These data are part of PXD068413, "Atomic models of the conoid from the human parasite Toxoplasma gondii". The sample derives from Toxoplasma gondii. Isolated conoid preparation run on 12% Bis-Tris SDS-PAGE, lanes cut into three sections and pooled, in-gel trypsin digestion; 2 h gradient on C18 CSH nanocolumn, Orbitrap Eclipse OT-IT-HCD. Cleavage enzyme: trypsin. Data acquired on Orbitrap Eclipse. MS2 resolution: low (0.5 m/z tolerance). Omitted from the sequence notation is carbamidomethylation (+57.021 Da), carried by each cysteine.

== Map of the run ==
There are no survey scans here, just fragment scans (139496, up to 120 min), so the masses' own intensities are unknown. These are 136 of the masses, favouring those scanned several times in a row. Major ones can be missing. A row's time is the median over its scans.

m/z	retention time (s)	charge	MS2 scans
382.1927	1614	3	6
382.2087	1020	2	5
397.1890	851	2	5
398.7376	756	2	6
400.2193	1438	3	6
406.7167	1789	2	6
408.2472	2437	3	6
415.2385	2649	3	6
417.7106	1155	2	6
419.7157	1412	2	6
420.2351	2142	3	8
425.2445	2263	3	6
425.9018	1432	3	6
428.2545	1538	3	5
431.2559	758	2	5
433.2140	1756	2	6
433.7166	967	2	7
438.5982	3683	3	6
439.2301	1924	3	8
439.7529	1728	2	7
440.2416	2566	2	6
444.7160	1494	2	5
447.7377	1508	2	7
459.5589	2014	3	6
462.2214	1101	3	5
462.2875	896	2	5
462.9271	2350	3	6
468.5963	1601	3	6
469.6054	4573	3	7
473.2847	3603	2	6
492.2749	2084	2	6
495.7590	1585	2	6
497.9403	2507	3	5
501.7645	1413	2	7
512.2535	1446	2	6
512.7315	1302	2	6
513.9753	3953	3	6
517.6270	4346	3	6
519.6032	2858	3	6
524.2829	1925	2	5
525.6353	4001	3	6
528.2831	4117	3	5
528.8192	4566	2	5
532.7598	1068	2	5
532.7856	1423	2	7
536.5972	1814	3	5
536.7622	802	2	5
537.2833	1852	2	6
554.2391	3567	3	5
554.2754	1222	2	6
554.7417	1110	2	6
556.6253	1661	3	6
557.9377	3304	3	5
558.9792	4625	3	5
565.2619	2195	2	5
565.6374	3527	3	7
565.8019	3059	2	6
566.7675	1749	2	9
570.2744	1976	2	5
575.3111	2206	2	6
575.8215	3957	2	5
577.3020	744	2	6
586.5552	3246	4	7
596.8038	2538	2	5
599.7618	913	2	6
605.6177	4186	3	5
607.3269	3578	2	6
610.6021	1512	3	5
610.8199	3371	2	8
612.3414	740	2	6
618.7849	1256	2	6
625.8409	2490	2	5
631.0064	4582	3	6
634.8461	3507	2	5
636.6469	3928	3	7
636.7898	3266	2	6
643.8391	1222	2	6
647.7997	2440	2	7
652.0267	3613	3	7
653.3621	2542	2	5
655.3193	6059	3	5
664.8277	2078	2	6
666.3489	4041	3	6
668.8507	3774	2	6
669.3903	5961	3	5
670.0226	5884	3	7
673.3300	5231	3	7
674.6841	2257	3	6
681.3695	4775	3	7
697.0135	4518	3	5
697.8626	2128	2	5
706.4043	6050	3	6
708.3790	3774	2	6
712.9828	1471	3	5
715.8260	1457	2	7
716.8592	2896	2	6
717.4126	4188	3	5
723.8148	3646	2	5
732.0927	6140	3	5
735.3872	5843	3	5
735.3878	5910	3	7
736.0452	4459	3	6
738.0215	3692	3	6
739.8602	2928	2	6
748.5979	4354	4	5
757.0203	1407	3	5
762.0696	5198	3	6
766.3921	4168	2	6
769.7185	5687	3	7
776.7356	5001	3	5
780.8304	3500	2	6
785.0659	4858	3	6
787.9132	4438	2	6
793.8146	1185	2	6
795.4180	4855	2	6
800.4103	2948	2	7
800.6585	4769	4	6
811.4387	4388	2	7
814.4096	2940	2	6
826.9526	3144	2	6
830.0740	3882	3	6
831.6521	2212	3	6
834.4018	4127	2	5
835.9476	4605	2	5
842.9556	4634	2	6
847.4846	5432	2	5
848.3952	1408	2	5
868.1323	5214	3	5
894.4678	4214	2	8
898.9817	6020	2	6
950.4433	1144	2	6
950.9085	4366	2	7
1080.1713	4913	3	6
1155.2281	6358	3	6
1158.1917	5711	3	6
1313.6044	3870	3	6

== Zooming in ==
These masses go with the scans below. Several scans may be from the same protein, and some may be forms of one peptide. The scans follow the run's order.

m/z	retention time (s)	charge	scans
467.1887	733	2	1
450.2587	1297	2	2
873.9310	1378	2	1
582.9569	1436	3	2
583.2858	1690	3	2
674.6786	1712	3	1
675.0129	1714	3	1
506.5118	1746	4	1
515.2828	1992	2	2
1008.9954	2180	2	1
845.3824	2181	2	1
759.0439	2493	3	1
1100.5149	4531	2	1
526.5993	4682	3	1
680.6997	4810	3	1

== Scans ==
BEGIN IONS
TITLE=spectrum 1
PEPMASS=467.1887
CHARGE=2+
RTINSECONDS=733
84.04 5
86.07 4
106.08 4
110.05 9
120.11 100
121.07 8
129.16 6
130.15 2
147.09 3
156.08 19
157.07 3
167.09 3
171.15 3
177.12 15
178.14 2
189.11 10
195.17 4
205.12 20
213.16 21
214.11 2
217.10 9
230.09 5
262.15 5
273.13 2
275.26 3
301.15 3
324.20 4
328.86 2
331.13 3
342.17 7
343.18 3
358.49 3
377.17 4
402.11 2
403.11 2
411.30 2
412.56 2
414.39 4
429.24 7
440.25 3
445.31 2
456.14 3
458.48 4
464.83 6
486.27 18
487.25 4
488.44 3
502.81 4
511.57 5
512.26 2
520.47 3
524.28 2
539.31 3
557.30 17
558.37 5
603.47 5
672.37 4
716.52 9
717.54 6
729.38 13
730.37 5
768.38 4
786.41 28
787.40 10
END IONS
Interpreted peaks:
- immonium H, 110.05
- y1, 156.08
- a2, 177.12
- y2-H2O, 195.17
- b2, 205.12
- y2, 213.16
- b3, 262.15
- y3-H2O, 324.20
- y3, 342.17
- b4, 377.17
- y4-H2O, 411.30
- y4, 429.24
- y5, 486.27
- y6-H2O, 539.31
- y6, 557.30
- y6 13C, 558.37
- y7, 672.37
- y8, 729.38
- y8 13C, 730.37
- y9-H2O, 768.38
- y9, 786.41
- y9 13C, 787.40
Proposed sequence: FGGDAGSEGH [99%]
From: Transmembrane protein (TGME49_225555, A0A125YN67)

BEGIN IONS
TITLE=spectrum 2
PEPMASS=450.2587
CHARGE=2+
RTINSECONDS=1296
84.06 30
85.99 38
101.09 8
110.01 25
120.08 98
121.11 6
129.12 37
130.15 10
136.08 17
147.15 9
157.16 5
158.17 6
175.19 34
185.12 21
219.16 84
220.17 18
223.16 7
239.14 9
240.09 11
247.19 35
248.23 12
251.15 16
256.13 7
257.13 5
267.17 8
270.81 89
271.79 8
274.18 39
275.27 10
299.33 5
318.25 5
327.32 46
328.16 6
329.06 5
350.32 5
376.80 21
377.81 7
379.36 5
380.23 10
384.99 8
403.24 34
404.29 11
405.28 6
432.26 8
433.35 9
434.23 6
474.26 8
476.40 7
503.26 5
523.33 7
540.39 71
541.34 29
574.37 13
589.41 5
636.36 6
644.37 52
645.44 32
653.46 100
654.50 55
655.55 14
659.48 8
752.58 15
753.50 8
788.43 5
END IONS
Interpreted peaks:
- immonium L/I, 85.99
- immonium H, 110.01
- y1-H2O, 157.16
- y1-NH3, 158.17
- y1, 175.19
- a2, 219.16
- b2, 247.19
- y4^2, 270.81
- y2, 274.18
- y5^2, 327.32
- y6^2, 376.80
- y3, 403.24
- y3 13C, 404.29
- y4-NH3, 523.33
- y4, 540.39
- y4 13C, 541.34
- y5-NH3, 636.36
- y5, 653.46
- y5 13C, 654.50
- y6, 752.58
- y6 13C, 753.50
Proposed sequence: FVLHEVR [99%]
From: Transmembrane protein (TGME49_225555, A0A125YN67)

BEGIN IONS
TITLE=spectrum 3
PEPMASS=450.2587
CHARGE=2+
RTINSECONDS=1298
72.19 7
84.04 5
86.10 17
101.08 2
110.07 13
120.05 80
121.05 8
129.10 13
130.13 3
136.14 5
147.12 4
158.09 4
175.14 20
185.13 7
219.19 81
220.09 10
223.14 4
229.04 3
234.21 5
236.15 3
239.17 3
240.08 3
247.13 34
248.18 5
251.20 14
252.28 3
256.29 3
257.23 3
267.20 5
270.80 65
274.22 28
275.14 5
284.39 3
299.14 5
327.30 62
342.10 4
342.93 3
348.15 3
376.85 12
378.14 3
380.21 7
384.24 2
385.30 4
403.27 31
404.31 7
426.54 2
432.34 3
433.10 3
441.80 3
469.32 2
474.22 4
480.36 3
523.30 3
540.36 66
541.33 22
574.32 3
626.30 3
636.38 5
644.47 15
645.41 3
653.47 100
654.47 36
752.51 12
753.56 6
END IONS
Same precursor as scan 2 and at about the same time. The peaks in common include scan 2's y2, y3, y4, y4^2, y5, y5^2, y6 and y6^2.
Interpreted peaks:
- immonium V, 72.19
- immonium L/I, 86.10
- immonium H, 110.07
- y1-NH3, 158.09
- y1, 175.14
- a2, 219.19
- b2, 247.13
- y2-H2O, 256.29
- y4^2, 270.80
- y2, 274.22
- y5^2, 327.30
- y6^2, 376.85
- y3-H2O, 385.30
- y3, 403.27
- y3 13C, 404.31
- a4, 469.32
- y4-NH3, 523.30
- y4, 540.36
- y4 13C, 541.33
- b5, 626.30
- y5-NH3, 636.38
- y5, 653.47
- y5 13C, 654.47
- y6, 752.51
- y6 13C, 753.56
Proposed sequence: FVLHEVR [99%]
From: Transmembrane protein (TGME49_225555, A0A125YN67)

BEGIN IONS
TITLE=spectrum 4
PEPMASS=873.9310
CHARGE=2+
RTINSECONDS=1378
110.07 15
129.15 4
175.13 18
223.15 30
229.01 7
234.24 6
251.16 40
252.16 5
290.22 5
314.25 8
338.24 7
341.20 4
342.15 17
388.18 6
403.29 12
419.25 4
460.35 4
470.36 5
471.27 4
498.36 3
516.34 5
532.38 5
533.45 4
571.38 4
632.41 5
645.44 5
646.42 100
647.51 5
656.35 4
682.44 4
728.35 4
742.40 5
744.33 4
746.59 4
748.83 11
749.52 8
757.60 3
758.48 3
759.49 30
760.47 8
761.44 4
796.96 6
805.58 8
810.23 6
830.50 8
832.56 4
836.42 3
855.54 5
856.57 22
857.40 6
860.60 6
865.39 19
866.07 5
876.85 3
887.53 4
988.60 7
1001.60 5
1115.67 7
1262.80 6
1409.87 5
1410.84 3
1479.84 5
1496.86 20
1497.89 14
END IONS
Interpreted peaks:
- y1-H2O, 129.15
- a2, 223.15
- y2, 234.24
- b2, 251.16
- b3, 338.24
- y4, 419.25
- b5, 632.41
- y6-NH3, 645.44
- b6-H2O, 728.35
- y7-NH3, 742.40
- b6, 746.59
- y7, 759.49
- y7 13C, 760.47
- y14^2, 805.58
- a7, 832.56
- b7, 860.60
- y8, 887.53
- b8, 988.60
- y9, 1001.60
- y10, 1115.67
- y11, 1262.80
- y12, 1409.87
- y12 13C, 1410.84
- y13-NH3, 1479.84
- y13, 1496.86
- y13 13C, 1497.89
Proposed sequence: HLSFFNNKPNENASK [99%]
From: Transmembrane protein (TGME49_225555, A0A125YN67)

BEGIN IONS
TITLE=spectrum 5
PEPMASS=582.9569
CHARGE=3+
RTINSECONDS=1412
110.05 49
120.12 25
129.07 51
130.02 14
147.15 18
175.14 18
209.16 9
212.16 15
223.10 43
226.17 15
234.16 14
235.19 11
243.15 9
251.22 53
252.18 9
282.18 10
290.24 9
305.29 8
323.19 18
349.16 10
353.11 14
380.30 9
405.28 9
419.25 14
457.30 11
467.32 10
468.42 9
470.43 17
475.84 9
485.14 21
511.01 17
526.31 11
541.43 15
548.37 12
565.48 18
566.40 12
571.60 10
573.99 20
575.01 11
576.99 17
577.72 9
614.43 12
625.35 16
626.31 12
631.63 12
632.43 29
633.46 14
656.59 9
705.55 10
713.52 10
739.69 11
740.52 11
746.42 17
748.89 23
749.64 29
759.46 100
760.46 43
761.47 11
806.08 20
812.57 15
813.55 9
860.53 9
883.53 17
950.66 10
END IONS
The same neutral mass as scan 4, in a different charge state. Recurring here: that scan's b2, b6, b7, y2, y4 and y7.
Interpreted peaks:
- immonium H, 110.05
- immonium F, 120.12
- y1-H2O, 129.07
- y1, 147.15
- a2, 223.10
- y2, 234.16
- b4^2, 243.15
- b2, 251.22
- y3, 305.29
- y7^2, 380.30
- y4, 419.25
- a4, 457.30
- b4-H2O, 467.32
- y5, 548.37
- y12^2, 705.55
- b6, 746.42
- y7, 759.46
- y7 13C, 760.46
- b7, 860.53
Proposed sequence: HLSFFNNKPNENASK [99%]
From: Transmembrane protein (TGME49_225555, A0A125YN67)

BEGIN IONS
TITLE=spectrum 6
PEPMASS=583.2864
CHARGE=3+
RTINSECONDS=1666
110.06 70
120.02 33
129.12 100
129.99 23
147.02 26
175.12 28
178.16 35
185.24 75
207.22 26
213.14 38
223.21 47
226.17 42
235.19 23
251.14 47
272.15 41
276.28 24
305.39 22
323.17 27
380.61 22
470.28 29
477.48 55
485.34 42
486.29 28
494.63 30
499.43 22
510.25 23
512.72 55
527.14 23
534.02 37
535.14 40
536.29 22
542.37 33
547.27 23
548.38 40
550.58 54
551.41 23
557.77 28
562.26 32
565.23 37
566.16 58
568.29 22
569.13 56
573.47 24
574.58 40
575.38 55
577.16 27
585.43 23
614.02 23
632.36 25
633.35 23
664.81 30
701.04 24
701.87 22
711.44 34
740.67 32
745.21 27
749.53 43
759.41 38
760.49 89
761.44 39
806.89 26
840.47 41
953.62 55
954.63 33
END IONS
Interpreted peaks:
- immonium H, 110.06
- immonium F, 120.02
- y1-H2O, 129.12
- y1, 147.02
- a2, 223.21
- b2, 251.14
- y3, 305.39
- y7^2, 380.61
- b4, 485.34
- y5, 548.38
- b5 or y11^2, 632.36
- y13^2, 749.53
- y7, 760.49
- y7 13C, 761.44
Proposed sequence: HLSFFNNKPN[Deamidated]ENASK [50%]; else HLSFFNNKPNEN[Deamidated]ASK [35%]; else HLSFFNN[Deamidated]KPNENASK [5%]
From: Transmembrane protein (TGME49_225555, A0A125YN67)

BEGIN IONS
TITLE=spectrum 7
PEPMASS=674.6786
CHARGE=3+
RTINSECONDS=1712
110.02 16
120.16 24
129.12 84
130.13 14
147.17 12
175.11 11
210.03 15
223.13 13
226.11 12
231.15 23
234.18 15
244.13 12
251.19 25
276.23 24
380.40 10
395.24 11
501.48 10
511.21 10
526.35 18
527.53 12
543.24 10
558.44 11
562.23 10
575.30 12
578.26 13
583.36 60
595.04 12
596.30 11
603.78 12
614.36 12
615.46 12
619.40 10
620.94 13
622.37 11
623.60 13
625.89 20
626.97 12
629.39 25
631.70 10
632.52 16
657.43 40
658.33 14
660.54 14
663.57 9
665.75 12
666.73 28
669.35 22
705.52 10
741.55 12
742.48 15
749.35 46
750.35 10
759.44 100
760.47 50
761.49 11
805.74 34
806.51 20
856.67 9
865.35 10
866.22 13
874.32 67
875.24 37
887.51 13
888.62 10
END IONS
Relative to scan 5, this peptide measures about 275.17 Da heavier. The peaks in common include scan 5's y1, y2, y7, y7^2 and y12^2. Shifted by that mass: scan 5's b2 to 526.35 (b4 here).
Interpreted peaks:
- immonium H, 110.02
- immonium F, 120.16
- y1-H2O, 129.12
- y1, 147.17
- y2, 234.18
- b2, 276.23
- y7^2, 380.40
- b3-H2O, 395.24
- y9^2, 501.48
- b8^2, 511.21
- b4, 526.35
- y10^2, 558.44
- y15^3, 583.36
- b10^2, 632.52
- y12^2, 705.52
- b6-H2O or y7-NH3, 742.48
- y13^2, 749.35
- y7, 759.44
- y14^2, 805.74
- y15^2, 874.32
- y8, 887.51
- y8 13C, 888.62
Proposed sequence: FKHLSFFNNKPNENASK [99%]
From: Transmembrane protein (TGME49_225555, A0A125YN67)

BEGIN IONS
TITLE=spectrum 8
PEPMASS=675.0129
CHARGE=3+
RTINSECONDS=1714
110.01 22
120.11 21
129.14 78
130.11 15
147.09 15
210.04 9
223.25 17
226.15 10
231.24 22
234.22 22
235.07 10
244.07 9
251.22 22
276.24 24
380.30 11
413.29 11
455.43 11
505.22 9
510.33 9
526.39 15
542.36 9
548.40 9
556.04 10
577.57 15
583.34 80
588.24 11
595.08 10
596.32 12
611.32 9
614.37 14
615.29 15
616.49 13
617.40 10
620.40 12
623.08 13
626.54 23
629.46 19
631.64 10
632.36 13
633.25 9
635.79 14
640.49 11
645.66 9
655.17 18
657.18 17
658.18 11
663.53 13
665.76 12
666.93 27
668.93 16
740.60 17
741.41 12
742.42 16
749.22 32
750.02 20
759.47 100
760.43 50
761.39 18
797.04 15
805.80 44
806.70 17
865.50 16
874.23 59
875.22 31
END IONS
Interpreted peaks:
- immonium H, 110.01
- immonium F, 120.11
- y1-H2O, 129.14
- y1, 147.09
- y2, 234.22
- b2, 276.24
- b3, 413.29
- b4, 526.39
- y5, 548.40
- y15^3, 583.34
- precursor-H2O^3, 668.93
- b6-H2O or y7-NH3, 742.42
- y13^2, 749.22
- y7, 759.47
- y14^2, 805.80
- y15^2, 874.23
Proposed sequence: FKHLSFFNNKPNENASK with an M+1 precursor [99%]
From: Transmembrane protein (TGME49_225555, A0A125YN67)

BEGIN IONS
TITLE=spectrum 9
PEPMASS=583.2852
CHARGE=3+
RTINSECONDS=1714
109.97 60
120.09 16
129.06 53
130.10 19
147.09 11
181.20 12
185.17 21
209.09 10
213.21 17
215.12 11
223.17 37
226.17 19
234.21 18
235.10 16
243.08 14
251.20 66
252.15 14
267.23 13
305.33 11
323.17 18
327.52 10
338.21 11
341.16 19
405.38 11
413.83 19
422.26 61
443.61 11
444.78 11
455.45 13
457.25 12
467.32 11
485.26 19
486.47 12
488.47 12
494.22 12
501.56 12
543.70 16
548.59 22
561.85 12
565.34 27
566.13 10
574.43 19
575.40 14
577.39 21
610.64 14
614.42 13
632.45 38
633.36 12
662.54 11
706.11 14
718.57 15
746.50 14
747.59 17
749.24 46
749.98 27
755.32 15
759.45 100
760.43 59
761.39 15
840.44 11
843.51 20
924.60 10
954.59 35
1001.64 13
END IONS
Interpreted peaks:
- immonium H, 109.97
- immonium F, 120.09
- y1, 147.09
- a2, 223.17
- y2, 234.21
- b2, 251.20
- y3, 305.33
- b3, 338.21
- y8^2, 444.78
- b4-H2O, 467.32
- b4, 485.26
- precursor-H2O^3, 577.39
- y11^2 or b5, 632.45
- y12^2, 706.11
- b6, 746.50
- y13^2 or b13-H2O^2, 749.24
Proposed sequence: HLSFFNNKPN[Deamidated]ENASK [35%]; else HLSFFN[Deamidated]NKPNENASK [25%]; else HLSFFNN[Deamidated]KPNENASK [20%]; else HLSFFNNKPNEN[Deamidated]ASK [10%]
From: Transmembrane protein (TGME49_225555, A0A125YN67)

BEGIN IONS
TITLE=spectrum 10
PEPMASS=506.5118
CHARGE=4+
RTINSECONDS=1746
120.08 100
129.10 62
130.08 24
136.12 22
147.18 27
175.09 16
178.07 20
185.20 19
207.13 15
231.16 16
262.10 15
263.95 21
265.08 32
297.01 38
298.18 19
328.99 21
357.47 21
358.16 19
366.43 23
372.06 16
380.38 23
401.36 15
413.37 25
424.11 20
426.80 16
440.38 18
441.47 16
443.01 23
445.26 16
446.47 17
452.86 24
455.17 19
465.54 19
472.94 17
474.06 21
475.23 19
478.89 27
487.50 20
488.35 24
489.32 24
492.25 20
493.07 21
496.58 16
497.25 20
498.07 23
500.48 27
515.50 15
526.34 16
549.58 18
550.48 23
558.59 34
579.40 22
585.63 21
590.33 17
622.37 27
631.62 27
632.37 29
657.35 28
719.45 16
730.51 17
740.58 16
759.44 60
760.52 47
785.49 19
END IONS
Interpreted peaks:
- immonium F, 120.08
- y1-H2O, 129.10
- y1, 147.18
- b4^2, 263.95
- b3, 413.37
- b4, 526.34
- y10^2, 558.59
- y7, 759.44
Proposed sequence: FKHLSFFNNKPNENASK with an M+1 precursor [50%]
From: Transmembrane protein (TGME49_225555, A0A125YN67), if the peptide is right

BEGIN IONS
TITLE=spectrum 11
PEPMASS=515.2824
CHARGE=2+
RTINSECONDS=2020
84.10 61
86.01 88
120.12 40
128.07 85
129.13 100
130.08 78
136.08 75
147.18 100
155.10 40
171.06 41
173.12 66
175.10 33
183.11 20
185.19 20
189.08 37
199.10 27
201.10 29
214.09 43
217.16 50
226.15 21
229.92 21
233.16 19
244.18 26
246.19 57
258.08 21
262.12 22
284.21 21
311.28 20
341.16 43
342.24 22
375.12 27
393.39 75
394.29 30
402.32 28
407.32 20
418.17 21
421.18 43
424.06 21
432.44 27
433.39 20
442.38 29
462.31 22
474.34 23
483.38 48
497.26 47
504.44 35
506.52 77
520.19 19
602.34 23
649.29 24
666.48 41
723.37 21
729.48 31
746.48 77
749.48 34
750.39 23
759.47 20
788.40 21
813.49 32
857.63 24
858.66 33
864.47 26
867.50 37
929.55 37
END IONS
Interpreted peaks: no assignments
Proposed sequence: no reliable match

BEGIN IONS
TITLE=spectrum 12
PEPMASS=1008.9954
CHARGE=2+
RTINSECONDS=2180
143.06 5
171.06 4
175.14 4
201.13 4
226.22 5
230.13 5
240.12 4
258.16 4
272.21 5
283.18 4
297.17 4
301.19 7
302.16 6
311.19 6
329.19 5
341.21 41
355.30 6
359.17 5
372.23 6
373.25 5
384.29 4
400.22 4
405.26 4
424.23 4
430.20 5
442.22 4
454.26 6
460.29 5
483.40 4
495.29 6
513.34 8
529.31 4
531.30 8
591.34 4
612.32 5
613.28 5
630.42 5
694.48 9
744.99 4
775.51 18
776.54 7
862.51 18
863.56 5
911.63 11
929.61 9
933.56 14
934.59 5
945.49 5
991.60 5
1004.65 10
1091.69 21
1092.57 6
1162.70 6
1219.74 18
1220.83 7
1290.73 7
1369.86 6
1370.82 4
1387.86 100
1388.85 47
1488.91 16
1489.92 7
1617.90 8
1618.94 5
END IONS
Interpreted peaks:
- y1, 175.14
- b3, 258.16
- b4, 329.19
- b5, 400.22
- y3, 405.26
- b6, 529.31
- y5, 591.34
- b7, 630.42
- y15^2, 694.48
- y16^2, 744.99
- y7, 775.51
- y7 13C, 776.54
- y8, 862.51
- y8 13C, 863.56
- y9, 933.56
- y9 13C, 934.59
- y10, 1004.65
- y11, 1091.69
- y11 13C, 1092.57
- y12, 1162.70
- y13, 1219.74
- y13 13C, 1220.83
- y14, 1290.73
- y15-H2O, 1369.86
- y15, 1387.86
- y15 13C, 1388.85
- y16, 1488.91
- y16 13C, 1489.92
- y17, 1617.90
- y17 13C, 1618.94
Proposed sequence: AVSAAETPAGASAASPSSVTER [99%]
From: Uncharacterized protein (TGME49_227890, S8GFQ6)

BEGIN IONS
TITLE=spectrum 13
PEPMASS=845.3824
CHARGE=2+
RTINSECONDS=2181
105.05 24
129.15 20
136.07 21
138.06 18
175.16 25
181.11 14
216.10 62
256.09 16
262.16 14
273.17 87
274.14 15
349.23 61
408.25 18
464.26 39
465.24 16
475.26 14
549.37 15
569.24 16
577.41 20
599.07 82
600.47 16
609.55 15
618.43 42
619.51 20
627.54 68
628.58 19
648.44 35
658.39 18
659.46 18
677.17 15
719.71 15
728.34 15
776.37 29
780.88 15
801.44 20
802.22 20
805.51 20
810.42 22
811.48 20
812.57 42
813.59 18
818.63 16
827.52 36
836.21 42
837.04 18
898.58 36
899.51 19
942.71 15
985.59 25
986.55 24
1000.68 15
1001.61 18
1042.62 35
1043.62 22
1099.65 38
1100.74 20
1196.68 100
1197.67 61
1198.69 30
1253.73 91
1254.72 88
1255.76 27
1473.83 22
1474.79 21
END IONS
Interpreted peaks:
- immonium Y, 136.07
- y1, 175.16
- b2, 216.10
- y2, 262.16
- b3, 273.17
- y3, 349.23
- a4, 408.25
- y4, 464.26
- y4 13C, 465.24
- b5-H2O, 475.26
- y5, 577.41
- y12^2, 599.07
- y13^2, 627.54
- y6, 648.44
- y16^2, 801.44
- y7, 811.48
- precursor-H2O^2, 836.21
- y8, 898.58
- y8 13C, 899.51
- y9, 985.59
- y10, 1042.62
- y10 13C, 1043.62
- y11, 1099.65
- y11 13C, 1100.74
- y12, 1196.68
- y12 13C, 1197.67
- y13, 1253.73
- y13 13C, 1254.72
- y15, 1473.83
- y15 13C, 1474.79
Proposed sequence: SQGYGPGGSSYALDSSR with an M+1 precursor [99%]
From: Transmembrane protein (TGME49_238390, S8GQN5)

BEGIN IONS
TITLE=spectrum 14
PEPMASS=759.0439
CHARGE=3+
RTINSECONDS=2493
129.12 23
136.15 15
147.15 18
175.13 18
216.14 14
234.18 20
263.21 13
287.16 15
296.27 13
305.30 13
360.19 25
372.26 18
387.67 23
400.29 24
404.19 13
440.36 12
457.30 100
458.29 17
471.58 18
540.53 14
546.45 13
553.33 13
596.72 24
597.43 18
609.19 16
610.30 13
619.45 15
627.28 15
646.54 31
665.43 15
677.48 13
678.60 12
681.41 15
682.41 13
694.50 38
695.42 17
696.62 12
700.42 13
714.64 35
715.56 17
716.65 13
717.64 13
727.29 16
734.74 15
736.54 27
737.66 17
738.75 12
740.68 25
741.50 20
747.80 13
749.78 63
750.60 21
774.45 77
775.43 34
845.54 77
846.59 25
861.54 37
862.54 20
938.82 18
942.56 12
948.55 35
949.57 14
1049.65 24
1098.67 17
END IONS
Interpreted peaks:
- y1, 175.13
- b5, 400.29
- y4, 404.19
- y7, 677.48
- b8, 681.41
- y8, 774.45
- y8 13C, 775.43
- y9, 861.54
- y9 13C, 862.54
- y20^2, 938.82
- y10, 948.55
- y10 13C, 949.57
- y11, 1049.65
- b13, 1098.67
Proposed sequence: LSGAAPLAASSATQTSSPSADASAR [90%]
From: Uncharacterized protein (TGME49_227890, S8GFQ6)

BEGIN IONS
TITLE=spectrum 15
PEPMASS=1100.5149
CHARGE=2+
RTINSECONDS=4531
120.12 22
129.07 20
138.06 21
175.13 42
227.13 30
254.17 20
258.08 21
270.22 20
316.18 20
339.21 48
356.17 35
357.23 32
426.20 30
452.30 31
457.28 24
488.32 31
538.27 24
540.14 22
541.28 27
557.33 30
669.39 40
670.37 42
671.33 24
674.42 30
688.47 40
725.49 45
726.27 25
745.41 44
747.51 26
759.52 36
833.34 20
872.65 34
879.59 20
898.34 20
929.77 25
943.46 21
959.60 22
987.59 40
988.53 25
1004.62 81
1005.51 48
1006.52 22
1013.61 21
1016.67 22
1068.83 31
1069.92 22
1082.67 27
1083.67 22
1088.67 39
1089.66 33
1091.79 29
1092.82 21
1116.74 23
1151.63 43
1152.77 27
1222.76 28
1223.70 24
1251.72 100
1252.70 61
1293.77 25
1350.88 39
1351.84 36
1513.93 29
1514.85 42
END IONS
Interpreted peaks:
- y1, 175.13
- b3, 258.08
- b5-H2O, 426.20
- y4, 488.32
- b6-NH3, 541.28
- b7-H2O, 669.39
- b7-NH3, 670.37
- b7-NH3 13C, 671.33
- y6, 688.47
- y7, 759.52
- b8-NH3, 833.34
- y8, 872.65
- y9, 987.59
- y9 13C, 988.53
- y10, 1088.67
- y10 13C, 1089.66
- precursor-H2O^2, 1091.79
- y11, 1251.72
- y11 13C, 1252.70
- y12, 1350.88
- y12 13C, 1351.84
- y13, 1513.93
Proposed sequence: EGAADNEYVYTDLASLQANR [99%]
From: Uncharacterized protein (TGME49_228460, S8EVA0)

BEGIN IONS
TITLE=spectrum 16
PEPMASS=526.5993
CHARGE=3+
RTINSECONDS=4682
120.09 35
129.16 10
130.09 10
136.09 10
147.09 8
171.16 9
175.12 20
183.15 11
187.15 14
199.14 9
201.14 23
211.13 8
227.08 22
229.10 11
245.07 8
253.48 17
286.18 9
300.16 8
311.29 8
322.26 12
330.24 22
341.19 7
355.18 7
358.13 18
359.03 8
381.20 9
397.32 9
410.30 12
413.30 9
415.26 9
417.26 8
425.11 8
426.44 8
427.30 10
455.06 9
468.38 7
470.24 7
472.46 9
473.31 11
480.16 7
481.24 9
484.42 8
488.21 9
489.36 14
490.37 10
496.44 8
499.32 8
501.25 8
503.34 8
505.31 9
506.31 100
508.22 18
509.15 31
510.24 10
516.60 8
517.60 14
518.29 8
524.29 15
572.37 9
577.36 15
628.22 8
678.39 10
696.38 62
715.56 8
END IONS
Interpreted peaks: no assignments
Proposed sequence: no reliable match

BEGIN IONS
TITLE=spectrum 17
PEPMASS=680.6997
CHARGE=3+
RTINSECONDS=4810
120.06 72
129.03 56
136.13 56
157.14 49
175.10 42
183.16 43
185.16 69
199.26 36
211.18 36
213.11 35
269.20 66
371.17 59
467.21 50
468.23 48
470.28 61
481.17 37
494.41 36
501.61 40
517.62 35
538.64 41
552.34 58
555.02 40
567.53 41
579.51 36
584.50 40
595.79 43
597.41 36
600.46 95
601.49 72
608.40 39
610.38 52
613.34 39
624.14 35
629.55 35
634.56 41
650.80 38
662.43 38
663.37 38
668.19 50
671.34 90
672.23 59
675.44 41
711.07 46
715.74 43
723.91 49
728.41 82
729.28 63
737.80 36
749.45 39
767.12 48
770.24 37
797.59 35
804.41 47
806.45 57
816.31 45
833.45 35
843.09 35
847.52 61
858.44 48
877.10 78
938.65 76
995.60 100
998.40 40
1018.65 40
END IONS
Interpreted peaks:
- immonium F, 120.06
- b2, 129.03
- y1, 175.10
- y12^2, 555.02
- y6 or b13^2, 600.46
- y14^2, 662.43
- y7, 671.34
- y15^2, 711.07
- y8, 728.41
- b20^2, 877.10
- y10, 938.65
- y11, 995.60
Proposed sequence: AGSAVFSPNTLGPLGAPSAGLR [99%]
From: Transmembrane protein (TGME49_238390, S8GQN5)

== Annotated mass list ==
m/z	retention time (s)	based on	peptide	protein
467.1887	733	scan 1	FGGDAGSEGH	Transmembrane protein (A0A125YN67)
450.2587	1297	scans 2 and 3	FVLHEVR	Transmembrane protein (A0A125YN67)
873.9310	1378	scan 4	HLSFFNNKPNENASK	Transmembrane protein (A0A125YN67)
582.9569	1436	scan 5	HLSFFNNKPNENASK	Transmembrane protein (A0A125YN67)
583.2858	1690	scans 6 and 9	HLSFFNNKPN[Deamidated]ENASK (site uncertain)	Transmembrane protein (A0A125YN67)
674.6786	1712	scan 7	FKHLSFFNNKPNENASK	Transmembrane protein (A0A125YN67)
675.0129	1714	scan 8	FKHLSFFNNKPNENASK with an M+1 precursor	Transmembrane protein (A0A125YN67)
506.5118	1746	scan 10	FKHLSFFNNKPNENASK with an M+1 precursor (only a guess)	Transmembrane protein (A0A125YN67), if the peptide is right
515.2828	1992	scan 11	not assigned	-
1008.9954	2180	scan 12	AVSAAETPAGASAASPSSVTER	Uncharacterized protein (S8GFQ6)
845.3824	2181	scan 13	SQGYGPGGSSYALDSSR with an M+1 precursor	Transmembrane protein (S8GQN5)
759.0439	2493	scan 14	LSGAAPLAASSATQTSSPSADASAR	Uncharacterized protein (S8GFQ6)
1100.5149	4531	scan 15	EGAADNEYVYTDLASLQANR	Uncharacterized protein (S8EVA0)
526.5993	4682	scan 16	not assigned	-
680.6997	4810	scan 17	AGSAVFSPNTLGPLGAPSAGLR	Transmembrane protein (S8GQN5)

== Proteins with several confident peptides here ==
- Scans 1, 2, 3, 4, 5, 6, 7, 8 and 9: 4 peptides of Transmembrane protein (TGME49_225555, A0A125YN67). These scans cover residues 9-15 and 41-67 of its 67 residues. Scan 10 may belong here too.
- Scans 12 and 14: 2 peptides of Uncharacterized protein (TGME49_227890, S8GFQ6). These scans cover residues 142-188 of its 262 residues.
- Scans 13 and 17: 2 peptides of Transmembrane protein (TGME49_238390, S8GQN5). These scans cover residues 292-313 and 1660-1676 of its 2122 residues.